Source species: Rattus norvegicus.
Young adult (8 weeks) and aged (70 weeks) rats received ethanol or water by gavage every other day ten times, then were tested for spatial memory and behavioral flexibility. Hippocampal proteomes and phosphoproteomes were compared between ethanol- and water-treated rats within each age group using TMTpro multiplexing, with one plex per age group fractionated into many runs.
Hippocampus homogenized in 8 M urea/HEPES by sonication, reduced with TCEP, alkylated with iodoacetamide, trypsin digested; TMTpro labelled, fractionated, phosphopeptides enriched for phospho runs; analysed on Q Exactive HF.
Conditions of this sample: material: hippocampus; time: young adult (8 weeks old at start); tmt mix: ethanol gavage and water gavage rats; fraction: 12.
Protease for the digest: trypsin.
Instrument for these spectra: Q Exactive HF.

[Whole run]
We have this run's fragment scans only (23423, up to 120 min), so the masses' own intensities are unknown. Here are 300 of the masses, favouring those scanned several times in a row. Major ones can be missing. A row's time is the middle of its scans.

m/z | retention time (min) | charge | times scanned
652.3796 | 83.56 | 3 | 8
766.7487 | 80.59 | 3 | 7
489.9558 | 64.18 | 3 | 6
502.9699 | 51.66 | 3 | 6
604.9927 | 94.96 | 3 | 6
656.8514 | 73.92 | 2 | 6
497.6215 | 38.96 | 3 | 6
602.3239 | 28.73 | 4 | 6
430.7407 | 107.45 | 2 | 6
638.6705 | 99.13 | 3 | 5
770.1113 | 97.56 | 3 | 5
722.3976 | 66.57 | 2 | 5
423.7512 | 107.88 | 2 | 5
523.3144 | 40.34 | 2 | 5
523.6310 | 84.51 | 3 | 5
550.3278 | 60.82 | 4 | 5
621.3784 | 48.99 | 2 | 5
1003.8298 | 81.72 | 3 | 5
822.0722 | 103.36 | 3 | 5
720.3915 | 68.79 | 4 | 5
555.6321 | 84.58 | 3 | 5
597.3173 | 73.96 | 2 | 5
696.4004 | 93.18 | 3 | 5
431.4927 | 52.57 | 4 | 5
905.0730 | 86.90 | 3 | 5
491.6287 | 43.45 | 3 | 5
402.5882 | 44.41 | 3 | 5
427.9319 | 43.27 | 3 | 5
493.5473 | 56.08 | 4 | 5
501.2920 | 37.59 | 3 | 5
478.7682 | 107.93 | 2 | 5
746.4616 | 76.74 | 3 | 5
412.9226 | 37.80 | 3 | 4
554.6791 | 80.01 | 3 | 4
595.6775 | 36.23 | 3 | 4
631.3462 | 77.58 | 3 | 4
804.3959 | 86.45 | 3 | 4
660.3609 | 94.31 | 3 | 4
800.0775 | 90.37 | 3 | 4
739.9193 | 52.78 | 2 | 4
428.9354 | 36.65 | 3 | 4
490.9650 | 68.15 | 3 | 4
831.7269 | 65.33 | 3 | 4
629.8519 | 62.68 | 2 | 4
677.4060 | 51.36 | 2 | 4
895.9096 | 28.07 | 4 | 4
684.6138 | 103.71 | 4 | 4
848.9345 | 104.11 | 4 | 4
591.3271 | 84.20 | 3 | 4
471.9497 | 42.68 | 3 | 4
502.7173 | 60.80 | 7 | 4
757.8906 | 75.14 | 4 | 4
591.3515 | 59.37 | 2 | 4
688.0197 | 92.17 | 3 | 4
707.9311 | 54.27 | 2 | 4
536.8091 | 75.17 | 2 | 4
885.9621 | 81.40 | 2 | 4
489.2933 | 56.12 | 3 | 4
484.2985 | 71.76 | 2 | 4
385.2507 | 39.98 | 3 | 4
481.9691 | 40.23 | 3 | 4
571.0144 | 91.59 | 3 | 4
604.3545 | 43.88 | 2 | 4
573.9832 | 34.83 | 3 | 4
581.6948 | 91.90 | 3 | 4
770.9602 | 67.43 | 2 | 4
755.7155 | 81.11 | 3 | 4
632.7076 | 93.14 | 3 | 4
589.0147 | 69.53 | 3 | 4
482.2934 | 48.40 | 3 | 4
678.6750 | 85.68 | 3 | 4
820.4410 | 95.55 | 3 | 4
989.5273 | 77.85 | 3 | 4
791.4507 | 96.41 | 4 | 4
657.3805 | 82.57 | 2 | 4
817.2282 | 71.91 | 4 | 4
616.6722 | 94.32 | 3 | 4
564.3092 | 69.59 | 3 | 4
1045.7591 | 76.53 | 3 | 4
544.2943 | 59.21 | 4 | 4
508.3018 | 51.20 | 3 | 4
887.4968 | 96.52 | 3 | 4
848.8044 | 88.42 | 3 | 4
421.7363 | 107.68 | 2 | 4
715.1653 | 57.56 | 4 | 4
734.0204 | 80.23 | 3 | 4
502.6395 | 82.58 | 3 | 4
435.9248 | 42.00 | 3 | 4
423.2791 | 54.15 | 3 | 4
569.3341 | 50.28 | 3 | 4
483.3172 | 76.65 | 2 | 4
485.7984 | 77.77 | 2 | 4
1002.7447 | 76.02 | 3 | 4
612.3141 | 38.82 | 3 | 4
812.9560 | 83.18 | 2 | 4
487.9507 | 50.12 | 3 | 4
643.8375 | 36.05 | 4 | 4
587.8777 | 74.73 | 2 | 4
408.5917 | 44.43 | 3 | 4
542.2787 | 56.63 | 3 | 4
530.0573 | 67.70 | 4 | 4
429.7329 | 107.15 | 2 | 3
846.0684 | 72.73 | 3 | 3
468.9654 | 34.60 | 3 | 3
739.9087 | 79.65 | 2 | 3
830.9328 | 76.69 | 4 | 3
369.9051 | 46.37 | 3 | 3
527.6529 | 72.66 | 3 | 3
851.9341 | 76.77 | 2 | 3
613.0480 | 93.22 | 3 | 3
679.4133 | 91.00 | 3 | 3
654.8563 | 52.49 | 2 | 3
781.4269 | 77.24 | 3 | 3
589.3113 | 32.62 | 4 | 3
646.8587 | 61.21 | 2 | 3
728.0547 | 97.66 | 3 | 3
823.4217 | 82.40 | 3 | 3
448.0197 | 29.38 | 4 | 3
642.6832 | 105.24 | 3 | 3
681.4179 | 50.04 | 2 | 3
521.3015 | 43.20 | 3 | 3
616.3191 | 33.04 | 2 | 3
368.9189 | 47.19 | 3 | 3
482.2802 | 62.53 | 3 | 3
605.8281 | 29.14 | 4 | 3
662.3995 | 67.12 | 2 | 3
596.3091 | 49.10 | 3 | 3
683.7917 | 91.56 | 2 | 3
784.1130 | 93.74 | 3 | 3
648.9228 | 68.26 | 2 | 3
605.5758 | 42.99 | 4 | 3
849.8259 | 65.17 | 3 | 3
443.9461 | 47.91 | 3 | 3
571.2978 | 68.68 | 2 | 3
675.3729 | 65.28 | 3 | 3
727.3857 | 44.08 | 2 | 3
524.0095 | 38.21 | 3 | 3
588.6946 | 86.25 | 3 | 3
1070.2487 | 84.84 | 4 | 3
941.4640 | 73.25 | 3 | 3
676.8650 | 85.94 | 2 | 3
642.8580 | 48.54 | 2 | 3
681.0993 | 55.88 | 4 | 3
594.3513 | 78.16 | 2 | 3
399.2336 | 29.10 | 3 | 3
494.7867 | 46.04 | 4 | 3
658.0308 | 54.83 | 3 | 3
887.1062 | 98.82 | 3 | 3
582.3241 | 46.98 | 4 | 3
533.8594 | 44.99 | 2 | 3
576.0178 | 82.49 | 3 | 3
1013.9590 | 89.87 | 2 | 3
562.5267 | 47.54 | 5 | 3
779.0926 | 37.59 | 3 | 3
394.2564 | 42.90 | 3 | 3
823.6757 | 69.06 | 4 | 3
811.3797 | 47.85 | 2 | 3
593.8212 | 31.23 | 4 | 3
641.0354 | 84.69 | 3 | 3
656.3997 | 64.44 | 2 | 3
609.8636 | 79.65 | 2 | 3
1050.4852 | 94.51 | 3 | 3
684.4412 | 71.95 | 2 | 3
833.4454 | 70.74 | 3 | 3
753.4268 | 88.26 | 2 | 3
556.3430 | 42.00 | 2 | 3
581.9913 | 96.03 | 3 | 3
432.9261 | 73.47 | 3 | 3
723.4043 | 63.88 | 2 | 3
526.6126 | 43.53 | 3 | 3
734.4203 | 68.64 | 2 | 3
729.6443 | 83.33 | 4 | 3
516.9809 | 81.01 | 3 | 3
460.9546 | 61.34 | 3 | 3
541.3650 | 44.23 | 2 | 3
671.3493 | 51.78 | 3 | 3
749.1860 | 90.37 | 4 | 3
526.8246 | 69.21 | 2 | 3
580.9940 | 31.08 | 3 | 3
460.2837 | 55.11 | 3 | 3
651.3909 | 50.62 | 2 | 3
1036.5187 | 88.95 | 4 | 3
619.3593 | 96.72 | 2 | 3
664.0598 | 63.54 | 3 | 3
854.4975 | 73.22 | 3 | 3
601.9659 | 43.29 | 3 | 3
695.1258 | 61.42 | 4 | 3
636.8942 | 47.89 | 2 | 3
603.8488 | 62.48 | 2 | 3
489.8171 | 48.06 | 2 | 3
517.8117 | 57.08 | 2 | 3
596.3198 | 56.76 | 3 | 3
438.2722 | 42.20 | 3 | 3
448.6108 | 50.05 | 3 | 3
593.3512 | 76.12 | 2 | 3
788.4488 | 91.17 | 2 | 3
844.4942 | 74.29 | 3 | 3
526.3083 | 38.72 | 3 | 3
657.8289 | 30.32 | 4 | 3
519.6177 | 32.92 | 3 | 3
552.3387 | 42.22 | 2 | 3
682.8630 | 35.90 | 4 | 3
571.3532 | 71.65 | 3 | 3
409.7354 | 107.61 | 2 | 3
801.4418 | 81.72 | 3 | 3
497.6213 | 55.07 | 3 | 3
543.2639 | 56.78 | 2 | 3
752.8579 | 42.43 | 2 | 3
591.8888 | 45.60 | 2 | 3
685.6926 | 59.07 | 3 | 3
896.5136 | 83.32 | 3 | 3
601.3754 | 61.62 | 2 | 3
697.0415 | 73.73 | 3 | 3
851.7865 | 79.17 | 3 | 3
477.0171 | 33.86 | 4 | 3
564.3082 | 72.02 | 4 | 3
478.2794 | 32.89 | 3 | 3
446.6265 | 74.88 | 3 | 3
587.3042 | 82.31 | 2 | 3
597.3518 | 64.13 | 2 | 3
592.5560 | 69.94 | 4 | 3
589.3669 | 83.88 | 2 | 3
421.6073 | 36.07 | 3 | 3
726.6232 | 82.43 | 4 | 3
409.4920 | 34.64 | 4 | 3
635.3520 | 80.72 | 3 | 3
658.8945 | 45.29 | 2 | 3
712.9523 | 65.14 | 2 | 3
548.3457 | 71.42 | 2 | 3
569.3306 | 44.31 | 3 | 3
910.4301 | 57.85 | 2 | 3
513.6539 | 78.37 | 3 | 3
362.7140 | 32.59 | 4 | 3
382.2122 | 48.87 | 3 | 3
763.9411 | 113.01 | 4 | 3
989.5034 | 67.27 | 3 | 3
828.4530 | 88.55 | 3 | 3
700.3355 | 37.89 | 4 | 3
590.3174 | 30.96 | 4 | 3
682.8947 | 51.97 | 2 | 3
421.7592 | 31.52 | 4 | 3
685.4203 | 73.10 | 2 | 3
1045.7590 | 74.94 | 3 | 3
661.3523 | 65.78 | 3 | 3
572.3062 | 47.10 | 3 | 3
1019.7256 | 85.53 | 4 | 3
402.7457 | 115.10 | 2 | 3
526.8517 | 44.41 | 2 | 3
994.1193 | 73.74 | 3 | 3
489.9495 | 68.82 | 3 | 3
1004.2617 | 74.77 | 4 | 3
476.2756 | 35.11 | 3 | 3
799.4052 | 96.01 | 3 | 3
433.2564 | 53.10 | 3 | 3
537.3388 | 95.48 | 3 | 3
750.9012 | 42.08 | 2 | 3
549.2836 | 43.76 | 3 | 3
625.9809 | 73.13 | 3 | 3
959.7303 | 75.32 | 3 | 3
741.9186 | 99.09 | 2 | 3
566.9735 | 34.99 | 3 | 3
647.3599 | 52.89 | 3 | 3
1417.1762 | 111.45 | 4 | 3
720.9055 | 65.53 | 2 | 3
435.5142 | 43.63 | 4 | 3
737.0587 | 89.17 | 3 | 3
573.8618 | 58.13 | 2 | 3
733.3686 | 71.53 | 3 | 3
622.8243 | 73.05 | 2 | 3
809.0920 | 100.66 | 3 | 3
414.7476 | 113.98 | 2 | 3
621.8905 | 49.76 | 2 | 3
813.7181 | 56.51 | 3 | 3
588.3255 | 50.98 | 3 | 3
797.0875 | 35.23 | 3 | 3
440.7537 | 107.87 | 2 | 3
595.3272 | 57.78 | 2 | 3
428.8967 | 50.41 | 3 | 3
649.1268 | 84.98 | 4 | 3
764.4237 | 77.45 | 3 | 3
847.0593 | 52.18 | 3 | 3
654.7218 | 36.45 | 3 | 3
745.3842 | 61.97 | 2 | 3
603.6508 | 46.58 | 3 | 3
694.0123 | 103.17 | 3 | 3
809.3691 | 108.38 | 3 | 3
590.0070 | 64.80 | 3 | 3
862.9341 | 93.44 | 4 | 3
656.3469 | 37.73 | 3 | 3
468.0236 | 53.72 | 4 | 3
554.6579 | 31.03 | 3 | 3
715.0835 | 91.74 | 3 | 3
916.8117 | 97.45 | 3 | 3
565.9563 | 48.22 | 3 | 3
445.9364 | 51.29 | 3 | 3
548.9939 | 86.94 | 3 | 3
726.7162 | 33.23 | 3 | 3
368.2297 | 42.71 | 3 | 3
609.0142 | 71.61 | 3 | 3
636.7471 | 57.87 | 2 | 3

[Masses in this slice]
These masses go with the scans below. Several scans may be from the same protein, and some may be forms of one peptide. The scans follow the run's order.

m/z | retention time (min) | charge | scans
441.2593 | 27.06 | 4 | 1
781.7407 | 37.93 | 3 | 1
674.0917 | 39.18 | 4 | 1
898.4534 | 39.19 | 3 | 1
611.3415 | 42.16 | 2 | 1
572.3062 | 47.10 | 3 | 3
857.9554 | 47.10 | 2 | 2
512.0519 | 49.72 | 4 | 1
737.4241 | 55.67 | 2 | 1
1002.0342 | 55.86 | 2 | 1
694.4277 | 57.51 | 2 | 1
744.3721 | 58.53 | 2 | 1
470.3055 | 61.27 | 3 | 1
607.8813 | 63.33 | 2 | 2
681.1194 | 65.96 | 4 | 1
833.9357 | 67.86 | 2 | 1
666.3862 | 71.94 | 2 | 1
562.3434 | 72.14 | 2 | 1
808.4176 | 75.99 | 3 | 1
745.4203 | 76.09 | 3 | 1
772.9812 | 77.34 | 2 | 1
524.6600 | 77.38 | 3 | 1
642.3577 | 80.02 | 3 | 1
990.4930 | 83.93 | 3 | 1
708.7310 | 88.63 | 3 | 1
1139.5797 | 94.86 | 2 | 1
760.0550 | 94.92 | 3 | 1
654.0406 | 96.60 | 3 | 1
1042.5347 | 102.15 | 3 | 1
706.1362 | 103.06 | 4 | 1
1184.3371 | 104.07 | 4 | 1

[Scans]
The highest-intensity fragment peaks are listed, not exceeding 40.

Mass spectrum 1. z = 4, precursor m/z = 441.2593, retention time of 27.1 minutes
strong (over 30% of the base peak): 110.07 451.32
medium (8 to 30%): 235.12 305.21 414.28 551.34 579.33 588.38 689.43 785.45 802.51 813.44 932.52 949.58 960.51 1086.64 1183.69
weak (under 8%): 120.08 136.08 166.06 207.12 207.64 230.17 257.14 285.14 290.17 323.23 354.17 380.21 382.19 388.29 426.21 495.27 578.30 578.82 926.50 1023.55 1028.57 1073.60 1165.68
Sequence: (+304.21)-HHPHFLTHK(+304.21)
Confidence: 99%
Not ruled out: -
Annotation:
* 110.07 = imm H
* 120.08 = imm F
* 207.12 = int(HP-CO)
* 235.12 = int(HP)
* 257.14 = int(HF-CO)
* 285.14 = int(HF)
* 290.17 = b2++
* 305.21 = whole tag
* 382.19 = int(PHF)
* 414.28 = a1
* 451.32 = y1
* 495.27 = int(PHFL)
* 551.34 = a2
* 578.82 = b7-H2O++
* 579.33 = b2
* 588.38 = y2
* 689.43 = y3
* 785.45 = a4
* 802.51 = y4
* 813.44 = b4
* 932.52 = a5
* 949.58 = y5
* 960.51 = b5
* 1073.60 = b6
* 1086.64 = y6
* 1165.68 = y7-H2O
* 1183.69 = y7

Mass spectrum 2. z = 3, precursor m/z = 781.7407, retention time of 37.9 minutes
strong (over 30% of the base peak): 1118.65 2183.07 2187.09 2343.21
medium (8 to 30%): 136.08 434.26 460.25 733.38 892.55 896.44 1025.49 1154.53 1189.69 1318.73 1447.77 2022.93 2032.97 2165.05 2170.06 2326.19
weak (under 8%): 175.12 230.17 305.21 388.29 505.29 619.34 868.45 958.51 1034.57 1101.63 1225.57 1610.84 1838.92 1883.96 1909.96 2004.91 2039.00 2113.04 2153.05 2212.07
Sequence: (+304.21)-EANNYEEAPEK(+304.21)PTSR
Confidence: 99%
Not ruled out: -
Annotation:
* 136.08 = imm Y
* 175.12 = y1
* 305.21 = whole tag
* 434.26 = b1
* 460.25 = y4
* 505.29 = b2
* 619.34 = b3
* 733.38 = b4
* 868.45 = a5
* 892.55 = y5
* 896.44 = b5
* 1025.49 = b6
* 1101.63 = y7-NH3
* 1118.65 = y7
* 1154.53 = b7
* 1189.69 = y8
* 1225.57 = b8
* 1318.73 = y9
* 1447.77 = y10
* 1610.84 = y11
* 1838.92 = y13
* 1883.96 = b11
* 1909.96 = y14
* 2343.21 = p

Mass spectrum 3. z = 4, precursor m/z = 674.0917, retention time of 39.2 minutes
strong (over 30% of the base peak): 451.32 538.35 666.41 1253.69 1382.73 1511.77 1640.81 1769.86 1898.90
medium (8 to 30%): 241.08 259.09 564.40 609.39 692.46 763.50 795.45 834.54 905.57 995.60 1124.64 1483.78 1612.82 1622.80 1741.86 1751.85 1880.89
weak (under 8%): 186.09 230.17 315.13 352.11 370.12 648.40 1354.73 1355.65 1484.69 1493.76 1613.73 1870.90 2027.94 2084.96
Sequence: (+304.21)-K(+304.21)EEEEEEEEEEGASK(+304.21)
Confidence: 99%
Not ruled out: -
Annotation:
* 241.08 = int(EE-H2O)
* 259.09 = int(EE)
* 451.32 = y1
* 538.35 = y2
* 609.39 = y3
* 648.40 = y4-H2O
* 666.41 = y4
* 795.45 = y5
* 995.60 = b3
* 1124.64 = b4
* 1253.69 = b5
* 1354.73 = a6
* 1382.73 = b6
* 1483.78 = a7
* 1493.76 = b7-H2O
* 1511.77 = b7
* 1612.82 = a8
* 1622.80 = b8-H2O
* 1640.81 = b8
* 1741.86 = a9
* 1751.85 = b9-H2O
* 1769.86 = b9
* 1870.90 = a10
* 1880.89 = b10-H2O
* 1898.90 = b10
* 2027.94 = b11
* 2084.96 = b12

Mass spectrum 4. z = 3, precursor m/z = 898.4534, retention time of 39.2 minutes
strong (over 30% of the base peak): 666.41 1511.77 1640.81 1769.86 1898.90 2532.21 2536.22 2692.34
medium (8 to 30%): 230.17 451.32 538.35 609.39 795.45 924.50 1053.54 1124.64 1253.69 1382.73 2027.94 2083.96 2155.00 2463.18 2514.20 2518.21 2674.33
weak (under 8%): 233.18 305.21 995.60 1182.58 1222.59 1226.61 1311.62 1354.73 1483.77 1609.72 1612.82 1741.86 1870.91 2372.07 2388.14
Same neutral mass as scan 3, in a different charge state and at about the same time. Shared peaks include scan 3's b9, b10, b11, y1, y2, y3, y4 and y5.
Sequence: (+304.21)-K(+304.21)EEEEEEEEEEGASK(+304.21)
Confidence: 99%
Not ruled out: -
Annotation:
* 305.21 = whole tag
* 451.32 = y1
* 538.35 = y2
* 609.39 = y3
* 666.41 = y4
* 795.45 = y5
* 924.50 = y6
* 995.60 = b3
* 1053.54 = y7
* 1124.64 = b4
* 1182.58 = y8
* 1253.69 = b5
* 1311.62 = y9
* 1354.73 = a6
* 1382.73 = b6
* 1483.77 = a7
* 1511.77 = b7
* 1612.82 = a8
* 1640.81 = b8
* 1741.86 = a9
* 1769.86 = b9
* 1870.91 = a10
* 1898.90 = b10
* 2027.94 = b11

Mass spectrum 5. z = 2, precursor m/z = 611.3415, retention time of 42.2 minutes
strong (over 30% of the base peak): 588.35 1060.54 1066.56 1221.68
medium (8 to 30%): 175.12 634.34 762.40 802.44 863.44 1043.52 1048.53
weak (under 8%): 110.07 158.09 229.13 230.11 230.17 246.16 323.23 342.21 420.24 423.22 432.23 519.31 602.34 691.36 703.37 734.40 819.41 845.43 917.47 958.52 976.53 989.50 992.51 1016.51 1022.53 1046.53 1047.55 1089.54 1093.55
Sequence: (+304.21)-DVDGATLAR
Confidence: 99%
Not ruled out: -
Annotation:
* 158.09 = y1-NH3
* 175.12 = y1
* 229.13 = y2-NH3
* 230.11 = int(GAT)
* 246.16 = y2
* 342.21 = y3-NH3
* 420.24 = b1
* 519.31 = b2
* 588.35 = y6
* 602.34 = p-H2O++
* 634.34 = b3
* 691.36 = b4
* 703.37 = y7
* 734.40 = a5
* 762.40 = b5
* 802.44 = y8
* 845.43 = b6-H2O
* 863.44 = b6
* 958.52 = b7-H2O
* 976.53 = b7
* 1221.68 = p

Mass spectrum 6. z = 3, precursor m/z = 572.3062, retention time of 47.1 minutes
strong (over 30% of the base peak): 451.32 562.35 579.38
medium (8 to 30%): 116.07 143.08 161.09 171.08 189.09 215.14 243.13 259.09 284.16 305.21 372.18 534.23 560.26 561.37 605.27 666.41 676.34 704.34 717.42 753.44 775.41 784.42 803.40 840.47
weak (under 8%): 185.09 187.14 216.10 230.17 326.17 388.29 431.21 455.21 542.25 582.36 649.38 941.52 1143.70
Sequence: STIEEITTSSSQK(+304.21)
Confidence: 99%
Not ruled out: -
Annotation:
* 161.09 = a2
* 171.08 = b2-H2O
* 187.14 = int(TI-CO)
* 189.09 = b2
* 215.14 = int(TI)
* 216.10 = int(SQ)
* 243.13 = int(IE)
* 259.09 = int(EE)
* 284.16 = b3-H2O
* 305.21 = whole tag
* 372.18 = int(IEE)
* 431.21 = b4
* 451.32 = y1
* 542.25 = b5-H2O
* 560.26 = b5
* 561.37 = y2-H2O
* 562.35 = y2-NH3
* 579.38 = y2
* 649.38 = y3-NH3
* 666.41 = y3
* 753.44 = y4
* 840.47 = y5
* 941.52 = y6

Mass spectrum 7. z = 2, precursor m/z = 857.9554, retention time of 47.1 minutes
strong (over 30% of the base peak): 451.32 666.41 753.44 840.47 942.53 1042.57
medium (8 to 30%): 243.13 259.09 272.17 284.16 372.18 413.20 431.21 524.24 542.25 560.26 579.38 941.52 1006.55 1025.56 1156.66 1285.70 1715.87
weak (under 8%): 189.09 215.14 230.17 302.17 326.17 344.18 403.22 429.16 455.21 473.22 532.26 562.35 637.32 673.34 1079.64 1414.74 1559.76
The same neutral mass as scan 6, at another charge and at about the same time. The peaks in common include that scan's b4, b5, y1, y2, y3, y4, y5 and y6.
Sequence: STIEEITTSSSQK(+304.21)
Confidence: 99%
Not ruled out: -
Annotation:
* 189.09 = b2
* 215.14 = int(TI)
* 243.13 = int(IE)
* 259.09 = int(EE)
* 284.16 = b3-H2O
* 302.17 = b3
* 326.17 = int(TIE-H2O)
* 344.18 = int(TIE)
* 372.18 = int(IEE)
* 403.22 = a4
* 413.20 = b4-H2O
* 431.21 = b4
* 451.32 = y1
* 473.22 = int(TIEE)
* 532.26 = a5
* 542.25 = b5-H2O
* 560.26 = b5
* 562.35 = y2-NH3
* 579.38 = y2
* 666.41 = y3
* 673.34 = b6
* 753.44 = y4
* 840.47 = y5
* 941.52 = y6
* 1042.57 = y7

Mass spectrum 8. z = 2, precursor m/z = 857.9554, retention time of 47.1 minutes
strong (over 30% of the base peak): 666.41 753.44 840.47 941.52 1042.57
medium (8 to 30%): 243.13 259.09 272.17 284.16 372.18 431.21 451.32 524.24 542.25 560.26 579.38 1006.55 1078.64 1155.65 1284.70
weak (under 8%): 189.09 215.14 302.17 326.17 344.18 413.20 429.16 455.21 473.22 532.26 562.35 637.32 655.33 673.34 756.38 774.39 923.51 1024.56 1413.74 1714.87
Same precursor as scan 7 and at about the same time. Recurring here: that scan's b6, y1, y2, y3, y4, y5, y6 and y7.
Sequence: STIEEITTSSSQK(+304.21)
Confidence: 99%
Not ruled out: -
Annotation:
* 189.09 = b2
* 215.14 = int(TI)
* 243.13 = int(IE)
* 259.09 = int(EE)
* 284.16 = b3-H2O
* 302.17 = b3
* 326.17 = int(TIE-H2O)
* 344.18 = int(TIE)
* 372.18 = int(IEE)
* 413.20 = b4-H2O
* 431.21 = b4
* 451.32 = y1
* 473.22 = int(TIEE)
* 532.26 = a5
* 542.25 = b5-H2O
* 560.26 = b5
* 562.35 = y2-NH3
* 579.38 = y2
* 655.33 = b6-H2O
* 666.41 = y3
* 673.34 = b6
* 753.44 = y4
* 756.38 = b7-H2O
* 774.39 = b7
* 840.47 = y5
* 923.51 = y6-H2O
* 941.52 = y6
* 1024.56 = y7-H2O
* 1042.57 = y7
* 1155.65 = y8
* 1284.70 = y9
* 1413.74 = y10

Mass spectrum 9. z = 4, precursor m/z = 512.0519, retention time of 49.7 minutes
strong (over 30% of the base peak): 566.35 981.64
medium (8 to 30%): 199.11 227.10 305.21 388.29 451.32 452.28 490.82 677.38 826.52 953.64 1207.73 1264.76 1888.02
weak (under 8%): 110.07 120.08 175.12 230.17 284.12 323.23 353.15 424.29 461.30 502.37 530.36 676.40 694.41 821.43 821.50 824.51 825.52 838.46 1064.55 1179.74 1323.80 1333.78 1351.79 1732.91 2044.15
Sequence: (+304.21)-FPK(+304.21)PEGSQDK(+304.21)
Confidence: 99%
Not ruled out: -
Annotation:
* 120.08 = imm F
* 199.11 = int(PE-CO)
* 227.10 = int(PE)
* 284.12 = int(PEG)
* 305.21 = whole tag
* 424.29 = a1
* 451.32 = y1
* 452.28 = b1
* 502.37 = int(PK(+304.21)-CO)
* 530.36 = int(PK(+304.21))
* 566.35 = y2
* 676.40 = b7++
* 677.38 = y3-NH3
* 694.41 = y3
* 821.43 = y5-NH3
* 838.46 = y5
* 953.64 = a3
* 981.64 = b3
* 1064.55 = y7
* 1179.74 = a5
* 1207.73 = b5
* 1264.76 = b6
* 1323.80 = a7
* 1333.78 = b7-H2O
* 1351.79 = b7

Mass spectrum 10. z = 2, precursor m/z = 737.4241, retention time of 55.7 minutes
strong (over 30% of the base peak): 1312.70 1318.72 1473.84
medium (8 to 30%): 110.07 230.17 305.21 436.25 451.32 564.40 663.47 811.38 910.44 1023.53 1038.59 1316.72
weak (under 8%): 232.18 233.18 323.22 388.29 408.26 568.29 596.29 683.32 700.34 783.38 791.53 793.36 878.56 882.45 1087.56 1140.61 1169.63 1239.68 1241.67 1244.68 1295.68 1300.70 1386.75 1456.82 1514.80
Sequence: (+304.21)-MC(+57.02)SQVLK(+304.21)
Confidence: 99%
Not ruled out: -
Annotation:
* 305.21 = whole tag
* 408.26 = a1
* 436.25 = b1
* 451.32 = y1
* 564.40 = y2
* 568.29 = a2
* 596.29 = b2
* 663.47 = y3
* 683.32 = b3
* 783.38 = a4
* 791.53 = y4
* 793.36 = b4-H2O
* 811.38 = b4
* 878.56 = y5
* 882.45 = a5
* 910.44 = b5
* 1023.53 = b6
* 1038.59 = y6
* 1473.84 = p

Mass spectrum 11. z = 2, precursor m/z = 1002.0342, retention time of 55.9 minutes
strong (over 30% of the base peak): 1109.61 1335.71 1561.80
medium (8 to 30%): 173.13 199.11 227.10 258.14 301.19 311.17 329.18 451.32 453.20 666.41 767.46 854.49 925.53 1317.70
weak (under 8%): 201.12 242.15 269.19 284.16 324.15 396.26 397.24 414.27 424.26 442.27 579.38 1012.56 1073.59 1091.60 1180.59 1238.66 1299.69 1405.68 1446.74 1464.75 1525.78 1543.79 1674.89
Sequence: unidentified

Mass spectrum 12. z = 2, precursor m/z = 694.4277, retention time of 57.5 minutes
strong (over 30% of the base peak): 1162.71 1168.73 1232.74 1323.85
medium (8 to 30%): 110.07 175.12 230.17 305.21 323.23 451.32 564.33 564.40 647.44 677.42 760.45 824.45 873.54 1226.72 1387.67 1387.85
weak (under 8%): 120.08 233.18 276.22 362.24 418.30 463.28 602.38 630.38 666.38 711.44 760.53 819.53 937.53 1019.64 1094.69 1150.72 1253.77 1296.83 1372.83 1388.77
Sequence: (+304.21)-GTTLM(+15.99)IK(+304.21)
Confidence: 99%
Not ruled out: -
Annotation:
* 305.21 = whole tag
* 362.24 = b1
* 451.32 = y1
* 463.28 = b2
* 564.33 = b3
* 564.40 = y2
* 647.44 = y3-CH4SO
* 677.42 = b4
* 711.44 = y3
* 760.45 = b5-CH4SO
* 760.53 = y4-CH4SO
* 824.45 = b5
* 873.54 = b6-CH4SO
* 937.53 = b6
* 1387.85 = p

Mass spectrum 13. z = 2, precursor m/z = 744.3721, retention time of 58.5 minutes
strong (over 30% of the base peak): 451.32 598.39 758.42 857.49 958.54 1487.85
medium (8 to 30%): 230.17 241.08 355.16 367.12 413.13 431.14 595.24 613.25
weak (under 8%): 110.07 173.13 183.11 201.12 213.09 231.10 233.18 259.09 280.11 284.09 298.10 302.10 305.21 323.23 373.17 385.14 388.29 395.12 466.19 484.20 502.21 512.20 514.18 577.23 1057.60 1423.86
Sequence: EEGDVTVC(+57.02)FK(+304.21)
Confidence: 99%
Not ruled out: -
Annotation:
* 173.13 = int(VT-CO)
* 183.11 = int(VT-H2O)
* 201.12 = int(VT)
* 231.10 = a2
* 241.08 = b2-H2O
* 259.09 = b2
* 284.09 = int(EGD-H2O)
* 298.10 = b3-H2O
* 302.10 = int(EGD)
* 305.21 = whole tag
* 373.17 = int(GDVT)
* 413.13 = b4-H2O
* 431.14 = b4
* 451.32 = y1
* 512.20 = b5-H2O
* 598.39 = y2
* 613.25 = b6-H2O
* 758.42 = y3
* 857.49 = y4
* 958.54 = y5
* 1057.60 = y6

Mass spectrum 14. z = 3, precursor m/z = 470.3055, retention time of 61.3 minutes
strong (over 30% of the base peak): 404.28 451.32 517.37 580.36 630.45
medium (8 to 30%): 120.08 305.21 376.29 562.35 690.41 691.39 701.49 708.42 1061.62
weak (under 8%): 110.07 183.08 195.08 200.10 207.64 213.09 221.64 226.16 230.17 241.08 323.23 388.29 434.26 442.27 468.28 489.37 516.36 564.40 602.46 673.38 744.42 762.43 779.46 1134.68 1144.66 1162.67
Sequence: (+304.21)-VLIAQEK(+304.21)
Confidence: 99%
Not ruled out: -
Annotation:
* 200.10 = int(AQ)
* 226.16 = y1++
* 305.21 = whole tag
* 376.29 = a1
* 404.28 = b1
* 451.32 = y1
* 489.37 = a2
* 517.37 = b2
* 562.35 = y2-H2O
* 580.36 = y2
* 602.46 = a3
* 630.45 = b3
* 690.41 = y3-H2O
* 691.39 = y3-NH3
* 701.49 = b4
* 708.42 = y3
* 762.43 = y4-NH3
* 779.46 = y4

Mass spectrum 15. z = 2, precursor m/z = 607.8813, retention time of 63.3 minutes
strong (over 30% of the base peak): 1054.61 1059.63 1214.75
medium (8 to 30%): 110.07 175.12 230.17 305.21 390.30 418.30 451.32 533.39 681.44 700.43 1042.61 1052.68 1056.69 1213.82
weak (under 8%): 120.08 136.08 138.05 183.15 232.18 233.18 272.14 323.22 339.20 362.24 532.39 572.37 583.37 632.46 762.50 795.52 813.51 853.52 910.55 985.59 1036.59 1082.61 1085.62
Sequence: (+304.21)-GPIQILNR
Confidence: 90%
Not ruled out: -
Annotation:
* 175.12 = y1
* 272.14 = y2-NH3
* 305.21 = whole tag
* 362.24 = b1
* 572.37 = b3
* 700.43 = b4
* 813.51 = b5
* 853.52 = y7
* 1214.75 = p

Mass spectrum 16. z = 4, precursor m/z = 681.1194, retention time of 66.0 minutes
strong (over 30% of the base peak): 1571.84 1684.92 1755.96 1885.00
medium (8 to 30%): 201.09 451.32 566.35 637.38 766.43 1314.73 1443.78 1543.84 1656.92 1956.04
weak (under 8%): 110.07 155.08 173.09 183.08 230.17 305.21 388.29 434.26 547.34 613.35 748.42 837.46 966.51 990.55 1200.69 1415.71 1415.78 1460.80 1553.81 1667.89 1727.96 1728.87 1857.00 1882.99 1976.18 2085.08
Sequence: (+304.21)-ELSAERPLNEQIAEAEADK(+304.21)
Confidence: 99%
Not ruled out: -
Annotation:
* 173.09 = int(AE-CO)
* 183.08 = int(AE-H2O)
* 201.09 = int(AE)
* 305.21 = whole tag
* 434.26 = b1
* 451.32 = y1
* 547.34 = b2
* 566.35 = y2
* 637.38 = y3
* 748.42 = y4-H2O
* 766.43 = y4
* 837.46 = y5
* 966.51 = y6
* 990.55 = b6
* 1200.69 = b8
* 1314.73 = b9
* 1415.78 = a10
* 1443.78 = b10
* 1543.84 = a11
* 1553.81 = b11-H2O
* 1571.84 = b11
* 1656.92 = a12
* 1667.89 = b12-NH3
* 1684.92 = b12
* 1727.96 = a13
* 1755.96 = b13
* 1857.00 = a14
* 1885.00 = b14
* 1956.04 = b15
* 2085.08 = b16

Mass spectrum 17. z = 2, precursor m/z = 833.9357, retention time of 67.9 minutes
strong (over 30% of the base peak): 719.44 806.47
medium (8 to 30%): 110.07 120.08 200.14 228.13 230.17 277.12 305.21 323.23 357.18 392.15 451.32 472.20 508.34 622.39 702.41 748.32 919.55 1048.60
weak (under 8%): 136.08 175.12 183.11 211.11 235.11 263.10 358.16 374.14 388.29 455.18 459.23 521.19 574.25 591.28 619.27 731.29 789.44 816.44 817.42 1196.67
Sequence: NLEDFEISPNGK(+304.21)
Confidence: 99%
Not ruled out: -
Annotation:
* 120.08 = imm F
* 200.14 = a2
* 211.11 = b2-NH3
* 228.13 = b2
* 235.11 = int(DF-CO)
* 263.10 = int(DF)
* 277.12 = int(FE)
* 305.21 = whole tag
* 357.18 = b3
* 358.16 = int(LED)
* 374.14 = int(EDF-H2O)
* 392.15 = int(EDF)
* 451.32 = y1
* 455.18 = b4-NH3
* 472.20 = b4
* 508.34 = y2
* 521.19 = int(EDFE)
* 591.28 = a5
* 619.27 = b5
* 622.39 = y3
* 702.41 = y4-NH3
* 719.44 = y4
* 731.29 = b6-NH3
* 748.32 = b6
* 789.44 = y5-NH3
* 806.47 = y5
* 919.55 = y6
* 1048.60 = y7

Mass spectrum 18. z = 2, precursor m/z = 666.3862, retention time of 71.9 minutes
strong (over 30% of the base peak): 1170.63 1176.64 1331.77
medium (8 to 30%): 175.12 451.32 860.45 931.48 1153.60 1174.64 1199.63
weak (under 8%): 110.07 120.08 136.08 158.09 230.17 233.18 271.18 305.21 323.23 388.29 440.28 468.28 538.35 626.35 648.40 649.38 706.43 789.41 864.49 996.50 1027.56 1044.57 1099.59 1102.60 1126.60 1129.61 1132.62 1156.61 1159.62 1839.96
Sequence: (+304.21)-YGTYAALLR
Confidence: 99%
Not ruled out: -
Annotation:
* 136.08 = imm Y
* 158.09 = y1-NH3
* 175.12 = y1
* 271.18 = y2-NH3
* 305.21 = whole tag
* 440.28 = a1
* 468.28 = b1
* 626.35 = b3
* 706.43 = y6
* 789.41 = b4
* 860.45 = b5
* 864.49 = y8
* 931.48 = b6
* 1044.57 = b7
* 1331.77 = p

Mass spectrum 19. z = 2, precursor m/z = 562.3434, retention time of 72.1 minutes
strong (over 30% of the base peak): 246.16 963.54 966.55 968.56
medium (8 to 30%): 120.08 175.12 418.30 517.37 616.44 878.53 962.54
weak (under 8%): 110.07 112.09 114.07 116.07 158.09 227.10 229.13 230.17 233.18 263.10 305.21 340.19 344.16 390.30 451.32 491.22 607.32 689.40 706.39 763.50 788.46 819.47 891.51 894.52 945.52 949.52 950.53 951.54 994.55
Sequence: (+304.21)-LVVFDAR
Confidence: 99%
Not ruled out: -
Annotation:
* 112.09 = imm R-NH3
* 120.08 = imm F
* 158.09 = y1-NH3
* 175.12 = y1
* 229.13 = y2-NH3
* 246.16 = y2
* 263.10 = int(FD)
* 305.21 = whole tag
* 344.16 = y3-NH3
* 390.30 = a1
* 418.30 = b1
* 491.22 = y4-NH3
* 517.37 = b2
* 607.32 = y5
* 616.44 = b3
* 706.39 = y6
* 763.50 = b4
* 878.53 = b5

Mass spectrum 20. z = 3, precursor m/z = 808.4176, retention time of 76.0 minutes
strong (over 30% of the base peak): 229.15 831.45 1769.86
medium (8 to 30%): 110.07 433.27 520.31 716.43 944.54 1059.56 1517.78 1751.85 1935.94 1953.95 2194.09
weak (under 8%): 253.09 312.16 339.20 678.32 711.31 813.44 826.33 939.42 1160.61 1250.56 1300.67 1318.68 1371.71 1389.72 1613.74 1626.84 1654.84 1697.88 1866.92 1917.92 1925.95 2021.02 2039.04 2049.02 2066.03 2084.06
Sequence: (+304.21)-QSPVDIDTGTAQHDPSLQPL
Confidence: 99%
Not ruled out: -
Annotation:
* 110.07 = imm H
* 229.15 = y2
* 253.09 = int(HD)
* 312.16 = int(PVD)
* 339.20 = y3-H2O
* 433.27 = b1
* 520.31 = b2
* 716.43 = b4
* 813.44 = b5-H2O
* 831.45 = b5
* 944.54 = b6
* 1059.56 = b7
* 1160.61 = b8
* 1300.67 = b10-H2O
* 1318.68 = b10
* 1371.71 = b11-H2O
* 1389.72 = b11
* 1517.78 = b12
* 1626.84 = a13
* 1654.84 = b13
* 1751.85 = b14-H2O
* 1769.86 = b14
* 1866.92 = b15
* 1925.95 = a16
* 1935.94 = b16-H2O
* 1953.95 = b16
* 2049.02 = b17-H2O

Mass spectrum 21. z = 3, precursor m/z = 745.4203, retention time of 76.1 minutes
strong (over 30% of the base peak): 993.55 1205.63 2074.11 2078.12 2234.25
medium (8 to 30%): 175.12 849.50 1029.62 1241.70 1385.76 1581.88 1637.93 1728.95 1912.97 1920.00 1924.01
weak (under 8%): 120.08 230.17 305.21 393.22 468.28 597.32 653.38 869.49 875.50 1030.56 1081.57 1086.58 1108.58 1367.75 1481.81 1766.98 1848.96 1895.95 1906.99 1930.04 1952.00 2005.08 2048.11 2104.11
Sequence: (+304.21)-YEK(+304.21)PDGSPVFIAFR
Confidence: 99%
Not ruled out: -
Annotation:
* 120.08 = imm F
* 175.12 = y1
* 305.21 = whole tag
* 393.22 = y3
* 468.28 = b1
* 597.32 = b2
* 653.38 = y5
* 849.50 = y7
* 993.55 = y9
* 1029.62 = b3
* 1108.58 = y10
* 1205.63 = y11
* 1241.70 = b5
* 1367.75 = b7-H2O
* 1385.76 = b7
* 1581.88 = b9
* 1637.93 = y12
* 1728.95 = b10
* 1766.98 = y13
* 2234.25 = p

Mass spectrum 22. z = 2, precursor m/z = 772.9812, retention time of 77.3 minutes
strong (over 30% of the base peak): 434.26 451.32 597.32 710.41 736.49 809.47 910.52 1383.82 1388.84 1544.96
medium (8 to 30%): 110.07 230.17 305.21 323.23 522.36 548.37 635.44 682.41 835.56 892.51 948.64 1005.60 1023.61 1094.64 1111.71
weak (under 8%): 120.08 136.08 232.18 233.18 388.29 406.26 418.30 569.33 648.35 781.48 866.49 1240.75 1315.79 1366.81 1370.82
Sequence: (+304.21)-EYLVTLAK(+304.21)
Confidence: 99%
Not ruled out: -
Annotation:
* 136.08 = imm Y
* 305.21 = whole tag
* 406.26 = a1
* 434.26 = b1
* 451.32 = y1
* 522.36 = y2
* 569.33 = a2
* 597.32 = b2
* 635.44 = y3
* 682.41 = a3
* 710.41 = b3
* 736.49 = y4
* 781.48 = a4
* 809.47 = b4
* 835.56 = y5
* 892.51 = b5-H2O
* 910.52 = b5
* 948.64 = y6
* 1005.60 = b6-H2O
* 1023.61 = b6
* 1094.64 = b7
* 1111.71 = y7
* 1544.96 = p

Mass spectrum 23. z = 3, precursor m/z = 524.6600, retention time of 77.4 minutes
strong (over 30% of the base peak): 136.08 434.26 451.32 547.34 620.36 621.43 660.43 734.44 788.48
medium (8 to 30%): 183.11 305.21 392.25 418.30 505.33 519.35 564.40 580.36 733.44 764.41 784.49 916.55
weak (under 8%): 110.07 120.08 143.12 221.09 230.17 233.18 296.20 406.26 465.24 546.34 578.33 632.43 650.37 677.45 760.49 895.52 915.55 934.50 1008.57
Sequence: (+304.21)-ELLQYGLK(+304.21)
Confidence: 99%
Not ruled out: -
Annotation:
* 136.08 = imm Y
* 221.09 = int(YG)
* 305.21 = whole tag
* 406.26 = a1
* 434.26 = b1
* 451.32 = y1
* 519.35 = a2
* 547.34 = b2
* 564.40 = y2
* 621.43 = y3
* 632.43 = a3
* 660.43 = b3
* 760.49 = a4
* 784.49 = y4
* 788.48 = b4
* 895.52 = y5-NH3
* 1008.57 = b6

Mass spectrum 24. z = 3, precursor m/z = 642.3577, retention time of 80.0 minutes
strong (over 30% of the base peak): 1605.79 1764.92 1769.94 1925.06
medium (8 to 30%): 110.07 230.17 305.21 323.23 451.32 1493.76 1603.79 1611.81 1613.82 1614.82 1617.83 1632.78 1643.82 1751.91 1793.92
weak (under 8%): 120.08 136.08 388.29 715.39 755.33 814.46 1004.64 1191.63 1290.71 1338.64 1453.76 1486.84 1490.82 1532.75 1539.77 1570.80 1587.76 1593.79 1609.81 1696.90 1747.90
Sequence: unassigned

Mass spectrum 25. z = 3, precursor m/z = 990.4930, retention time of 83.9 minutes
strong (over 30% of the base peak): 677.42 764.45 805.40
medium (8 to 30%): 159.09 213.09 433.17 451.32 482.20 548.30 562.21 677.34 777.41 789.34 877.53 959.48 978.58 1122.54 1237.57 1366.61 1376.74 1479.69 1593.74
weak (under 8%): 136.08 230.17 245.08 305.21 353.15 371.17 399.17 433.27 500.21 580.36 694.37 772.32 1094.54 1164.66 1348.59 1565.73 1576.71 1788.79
Sequence: (+304.21)-QDEQPGYDELNPDWTLSPEK(+304.21)
Confidence: 99%
Not ruled out: -
Annotation:
* 136.08 = imm Y
* 159.09 = imm W
* 213.09 = int(PD)
* 245.08 = int(DE)
* 305.21 = whole tag
* 399.17 = int(PDW)
* 433.17 = int(PGYD)
* 433.27 = b1
* 451.32 = y1
* 500.21 = int(PDWT)
* 548.30 = b2
* 562.21 = int(PGYDE)
* 580.36 = y2
* 677.34 = b3
* 677.42 = y3
* 764.45 = y4
* 777.41 = a4
* 805.40 = b4
* 877.53 = y5
* 959.48 = b6
* 978.58 = y6
* 1094.54 = a7
* 1122.54 = b7
* 1164.66 = y7
* 1237.57 = b8
* 1348.59 = b9-H2O
* 1366.61 = b9
* 1376.74 = y9
* 1479.69 = b10
* 1565.73 = a11
* 1576.71 = b11-NH3
* 1593.74 = b11
* 1788.79 = b13-NH3

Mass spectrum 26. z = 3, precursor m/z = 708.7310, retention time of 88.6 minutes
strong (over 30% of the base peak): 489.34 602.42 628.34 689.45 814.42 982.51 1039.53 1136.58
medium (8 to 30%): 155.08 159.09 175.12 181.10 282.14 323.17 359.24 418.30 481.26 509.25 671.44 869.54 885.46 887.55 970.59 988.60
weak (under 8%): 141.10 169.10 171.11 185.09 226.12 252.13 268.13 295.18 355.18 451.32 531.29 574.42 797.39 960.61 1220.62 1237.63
Sequence: (+304.21)-LAISPTTPGPAWPGDALR
Confidence: 99%
Not ruled out: -
Annotation:
* 141.10 = int(PA-CO)
* 155.08 = int(PG)
* 159.09 = imm W
* 169.10 = int(PA)
* 175.12 = y1
* 185.09 = int(SP)
* 226.12 = int(GPA)
* 252.13 = int(PGP)
* 323.17 = int(PGPA)
* 355.18 = int(PAW)
* 359.24 = y3
* 418.30 = b1
* 489.34 = b2
* 509.25 = int(PGPAW)
* 531.29 = y5
* 574.42 = a3
* 602.42 = b3
* 628.34 = y6
* 671.44 = b4-H2O
* 689.45 = b4
* 797.39 = y7-NH3
* 814.42 = y7
* 869.54 = b6-H2O
* 885.46 = y8
* 887.55 = b6
* 960.61 = a7
* 970.59 = b7-H2O
* 982.51 = y9
* 988.60 = b7
* 1039.53 = y10
* 1136.58 = y11
* 1237.63 = y12

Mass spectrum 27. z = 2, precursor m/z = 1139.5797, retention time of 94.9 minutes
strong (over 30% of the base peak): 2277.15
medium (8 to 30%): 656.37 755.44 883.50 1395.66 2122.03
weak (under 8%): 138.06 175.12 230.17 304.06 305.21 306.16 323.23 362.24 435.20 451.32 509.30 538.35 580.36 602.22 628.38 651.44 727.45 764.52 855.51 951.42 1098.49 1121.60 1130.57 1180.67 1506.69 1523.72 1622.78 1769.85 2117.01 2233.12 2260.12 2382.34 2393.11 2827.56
Sequence: (+304.21)-GFFVQPTVFSNVTDEMR
Confidence: 99%
Not ruled out: -
Annotation:
* 175.12 = y1
* 305.21 = whole tag
* 306.16 = y2
* 362.24 = b1
* 435.20 = y3
* 509.30 = b2
* 628.38 = a3
* 656.37 = b3
* 727.45 = a4
* 755.44 = b4
* 855.51 = a5
* 883.50 = b5
* 951.42 = y8
* 1098.49 = y9
* 1130.57 = p-H2O++
* 1180.67 = b8
* 1395.66 = y12
* 1506.69 = y13-NH3
* 1523.72 = y13
* 1622.78 = y14
* 1769.85 = y15

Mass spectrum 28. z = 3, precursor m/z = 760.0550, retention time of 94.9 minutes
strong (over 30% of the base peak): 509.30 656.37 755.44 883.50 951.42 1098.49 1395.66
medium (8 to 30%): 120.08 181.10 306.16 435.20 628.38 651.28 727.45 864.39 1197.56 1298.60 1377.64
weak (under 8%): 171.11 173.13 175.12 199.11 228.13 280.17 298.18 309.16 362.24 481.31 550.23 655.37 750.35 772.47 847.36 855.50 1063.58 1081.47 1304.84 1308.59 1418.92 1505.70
Same neutral mass as scan 27, at another charge and at about the same time. Recurring here: that scan's b4, b5, y1, y2, y3, y8, y9 and y12.
Sequence: (+304.21)-GFFVQPTVFSNVTDEMR
Confidence: 99%
Not ruled out: -
Annotation:
* 120.08 = imm F
* 171.11 = int(PT-CO)
* 175.12 = y1
* 181.10 = int(PT-H2O)
* 199.11 = int(PT)
* 228.13 = int(VQ)
* 280.17 = int(PTV-H2O)
* 298.18 = int(PTV)
* 306.16 = y2
* 362.24 = b1
* 435.20 = y3
* 481.31 = a2
* 509.30 = b2
* 550.23 = y4
* 628.38 = a3
* 651.28 = y5
* 656.37 = b3
* 727.45 = a4
* 750.35 = y6
* 755.44 = b4
* 847.36 = y7-NH3
* 855.50 = a5
* 864.39 = y7
* 883.50 = b5
* 951.42 = y8
* 1063.58 = b7-H2O
* 1081.47 = y9-NH3
* 1098.49 = y9
* 1197.56 = y10
* 1298.60 = y11
* 1377.64 = y12-H2O
* 1395.66 = y12
* 1505.70 = y13-H2O

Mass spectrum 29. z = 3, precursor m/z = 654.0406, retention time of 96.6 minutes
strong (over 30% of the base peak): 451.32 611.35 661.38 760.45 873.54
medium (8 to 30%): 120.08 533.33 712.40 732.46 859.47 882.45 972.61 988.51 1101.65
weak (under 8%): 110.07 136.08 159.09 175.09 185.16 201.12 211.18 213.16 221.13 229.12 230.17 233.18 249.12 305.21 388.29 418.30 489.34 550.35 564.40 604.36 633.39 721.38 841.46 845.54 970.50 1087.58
Sequence: (+304.21)-LDQVLVEFTC(+57.02)K(+304.21)
Confidence: 99%
Not ruled out: -
Annotation:
* 120.08 = imm F
* 185.16 = int(VL-CO)
* 201.12 = int(VE-CO)
* 213.16 = int(VL)
* 221.13 = int(FT-CO)
* 229.12 = int(VE)
* 249.12 = int(FT)
* 305.21 = whole tag
* 418.30 = b1
* 451.32 = y1
* 533.33 = b2
* 611.35 = y2
* 633.39 = a3
* 661.38 = b3
* 712.40 = y3
* 732.46 = a4
* 760.45 = b4
* 841.46 = y4-H2O
* 845.54 = a5
* 859.47 = y4
* 873.54 = b5
* 970.50 = y5-H2O
* 972.61 = b6
* 988.51 = y5
* 1087.58 = y6
* 1101.65 = b7

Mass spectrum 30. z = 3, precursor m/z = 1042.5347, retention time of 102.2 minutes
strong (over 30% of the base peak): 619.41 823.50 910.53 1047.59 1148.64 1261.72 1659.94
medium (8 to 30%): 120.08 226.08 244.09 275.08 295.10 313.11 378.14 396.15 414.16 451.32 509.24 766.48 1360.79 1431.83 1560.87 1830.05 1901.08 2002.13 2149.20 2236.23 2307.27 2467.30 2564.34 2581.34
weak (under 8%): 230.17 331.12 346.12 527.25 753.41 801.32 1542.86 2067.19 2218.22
Sequence: ENSTLNC(+57.02)ASFTAGIVEAVLTHSGFPAK(+304.21)
Confidence: 99%
Not ruled out: -
Annotation:
* 120.08 = imm F
* 226.08 = b2-H2O
* 244.09 = b2
* 275.08 = int(NC(+57.02))
* 313.11 = b3-H2O
* 331.12 = b3
* 346.12 = int(NC(+57.02)A)
* 414.16 = b4-H2O
* 451.32 = y1
* 527.25 = b5-H2O
* 619.41 = y3
* 766.48 = y4
* 801.32 = b7-H2O
* 823.50 = y5
* 910.53 = y6
* 1047.59 = y7
* 1148.64 = y8
* 1261.72 = y9
* 1360.79 = y10
* 1431.83 = y11
* 1542.86 = y12-H2O
* 1560.87 = y12
* 1659.94 = y13
* 1830.05 = y15
* 1901.08 = y16
* 2002.13 = y17
* 2149.20 = y18
* 2218.22 = y19-H2O
* 2236.23 = y19
* 2307.27 = y20
* 2467.30 = y21
* 2564.34 = y22-NH3
* 2581.34 = y22

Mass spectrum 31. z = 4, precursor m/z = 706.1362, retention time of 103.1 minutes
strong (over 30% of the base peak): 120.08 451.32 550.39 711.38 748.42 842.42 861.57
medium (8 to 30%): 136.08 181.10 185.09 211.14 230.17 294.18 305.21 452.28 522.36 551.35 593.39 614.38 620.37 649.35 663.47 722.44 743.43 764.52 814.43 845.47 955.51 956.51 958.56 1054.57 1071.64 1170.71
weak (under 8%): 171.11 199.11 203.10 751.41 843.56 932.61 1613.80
Sequence: (+304.21)-FVC(+57.02)MLVTEDNVFEAPTLVK(+304.21) picked at isotope +1
Confidence: 99%
Not ruled out: -
Annotation:
* 120.08 = imm F
* 171.11 = int(PT-CO)
* 181.10 = int(PT-H2O)
* 199.11 = int(PT)
* 305.21 = whole tag
* 451.32 = y1
* 452.28 = b1
* 550.39 = y2
* 551.35 = b2
* 663.47 = y3
* 711.38 = b3
* 764.52 = y4
* 814.43 = a4
* 842.42 = b4
* 843.56 = y5-H2O
* 861.57 = y5
* 932.61 = y6
* 955.51 = b5
* 956.51 = b5 isotope
* 1054.57 = b6

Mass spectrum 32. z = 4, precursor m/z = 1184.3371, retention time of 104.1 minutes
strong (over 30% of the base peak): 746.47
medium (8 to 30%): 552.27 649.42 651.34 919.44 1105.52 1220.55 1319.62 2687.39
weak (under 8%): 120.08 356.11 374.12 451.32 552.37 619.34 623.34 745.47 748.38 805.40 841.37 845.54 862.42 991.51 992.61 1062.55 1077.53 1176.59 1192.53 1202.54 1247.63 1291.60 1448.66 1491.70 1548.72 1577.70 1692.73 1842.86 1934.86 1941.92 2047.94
Sequence: (+304.21)-GQEEGGGWDVEEDLELPPELDVPSGVAGGAEDGFFVPPTK(+304.21)
Confidence: 90%
Not ruled out: -
Annotation:
* 120.08 = imm F
* 356.11 = int(EED-H2O)
* 374.12 = int(EED)
* 451.32 = y1
* 552.27 = int(PPELD)
* 552.37 = y2
* 619.34 = b3
* 649.42 = y3
* 651.34 = int(PPELDV)
* 746.47 = y4
* 748.38 = b4
* 805.40 = b5
* 845.54 = y5
* 862.42 = b6
* 919.44 = b7
* 992.61 = y6
* 1077.53 = a8
* 1105.52 = b8
* 1202.54 = b9-H2O
* 1220.55 = b9
* 1319.62 = b10
* 1448.66 = b11
* 1577.70 = b12
* 1692.73 = b13
* 1934.86 = b15
* 2047.94 = b16
* 2687.39 = y24

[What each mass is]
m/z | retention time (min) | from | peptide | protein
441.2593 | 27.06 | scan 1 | (+304.21)-HHPHFLTHK(+304.21) | Myo1c
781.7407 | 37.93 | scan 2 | (+304.21)-EANNYEEAPEK(+304.21)PTSR | Scg3
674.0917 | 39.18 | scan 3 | (+304.21)-K(+304.21)EEEEEEEEEEGASK(+304.21) | Ina
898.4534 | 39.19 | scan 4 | (+304.21)-K(+304.21)EEEEEEEEEEGASK(+304.21) | Ina
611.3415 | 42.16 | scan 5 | (+304.21)-DVDGATLAR | Ina
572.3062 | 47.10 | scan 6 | STIEEITTSSSQK(+304.21) | Ina
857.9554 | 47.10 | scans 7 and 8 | STIEEITTSSSQK(+304.21) | Ina
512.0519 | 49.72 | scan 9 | (+304.21)-FPK(+304.21)PEGSQDK(+304.21) | Scg3
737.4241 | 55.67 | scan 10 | (+304.21)-MC(+57.02)SQVLK(+304.21) | Nwd2
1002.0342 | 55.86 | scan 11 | unknown | -
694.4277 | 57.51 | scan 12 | (+304.21)-GTTLM(+15.99)IK(+304.21) | Trappc5
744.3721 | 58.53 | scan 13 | EEGDVTVC(+57.02)FK(+304.21) | Dctn4
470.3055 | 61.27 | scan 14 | (+304.21)-VLIAQEK(+304.21) | Polr2b
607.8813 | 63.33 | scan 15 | (+304.21)-GPIQILNR | Polr2b
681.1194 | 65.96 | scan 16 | (+304.21)-ELSAERPLNEQIAEAEADK(+304.21) | Scg3
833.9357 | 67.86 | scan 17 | NLEDFEISPNGK(+304.21) | Nwd2
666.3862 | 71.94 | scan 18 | (+304.21)-YGTYAALLR | Psd
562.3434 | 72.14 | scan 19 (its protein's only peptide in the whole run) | (+304.21)-LVVFDAR | Polr2k (rests on one peptide)
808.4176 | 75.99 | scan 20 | (+304.21)-QSPVDIDTGTAQHDPSLQPL | Ca2
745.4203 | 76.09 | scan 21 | (+304.21)-YEK(+304.21)PDGSPVFIAFR | Alcam
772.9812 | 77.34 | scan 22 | (+304.21)-EYLVTLAK(+304.21) | Nbas
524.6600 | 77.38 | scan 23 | (+304.21)-ELLQYGLK(+304.21) | Nbas
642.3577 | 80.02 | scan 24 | unknown | -
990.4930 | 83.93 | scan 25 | (+304.21)-QDEQPGYDELNPDWTLSPEK(+304.21) | Nbas
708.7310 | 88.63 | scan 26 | (+304.21)-LAISPTTPGPAWPGDALR | Ncdn
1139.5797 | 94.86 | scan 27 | (+304.21)-GFFVQPTVFSNVTDEMR | Aldh1a1 (or a close relative)
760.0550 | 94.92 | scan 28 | (+304.21)-GFFVQPTVFSNVTDEMR | Aldh1a1 (or a close relative)
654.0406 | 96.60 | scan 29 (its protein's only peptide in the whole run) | (+304.21)-LDQVLVEFTC(+57.02)K(+304.21) | Extl3 (rests on one peptide)
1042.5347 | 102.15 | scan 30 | ENSTLNC(+57.02)ASFTAGIVEAVLTHSGFPAK(+304.21) | Trappc5
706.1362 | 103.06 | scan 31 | (+304.21)-FVC(+57.02)MLVTEDNVFEAPTLVK(+304.21) picked at isotope +1 | Alcam
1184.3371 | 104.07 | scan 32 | (+304.21)-GQEEGGGWDVEEDLELPPELDVPSGVAGGAEDGFFVPPTK(+304.21) | Copa

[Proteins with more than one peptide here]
- Scans 2, 9 and 16: 3 peptides of Secretogranin-3 (Scg3, P47868). These scans cover residues 23-32, 38-56 and 207-221 of its 471 residues.
- Scans 3, 4, 5, 6, 7 and 8: 3 peptides of Alpha-internexin (Ina, P23565). These scans cover residues 202-210, 448-462 and 492-504 of its 505 residues.
- Scans 10 and 17: 2 peptides of NACHT and WD repeat domain containing 2 (Nwd2, A0A0G2JZT1). These scans cover residues 588-594 and 1538-1549 of its 1754 residues.
- Scans 12 and 30: 2 peptides of Trafficking protein particle complex subunit 5 (Trappc5, B0BNE3). These scans cover residues 247-273 and 281-287 of its 302 residues.
- Scans 14 and 15: 2 peptides of DNA-directed RNA polymerase subunit beta (Polr2b, A6JCV0). These scans cover residues 193-199 and 1065-1072 of its 1174 residues.
- Scans 21 and 31: 2 peptides of CD166 antigen (Alcam, O35112). These scans cover residues 58-71 and 111-129 of its 583 residues.
- Scans 22, 23 and 25: 3 peptides of NBAS subunit of NRZ tethering complex (Nbas, F1M0U5). These scans cover residues 392-411, 635-642 and 990-997 of its 2393 residues.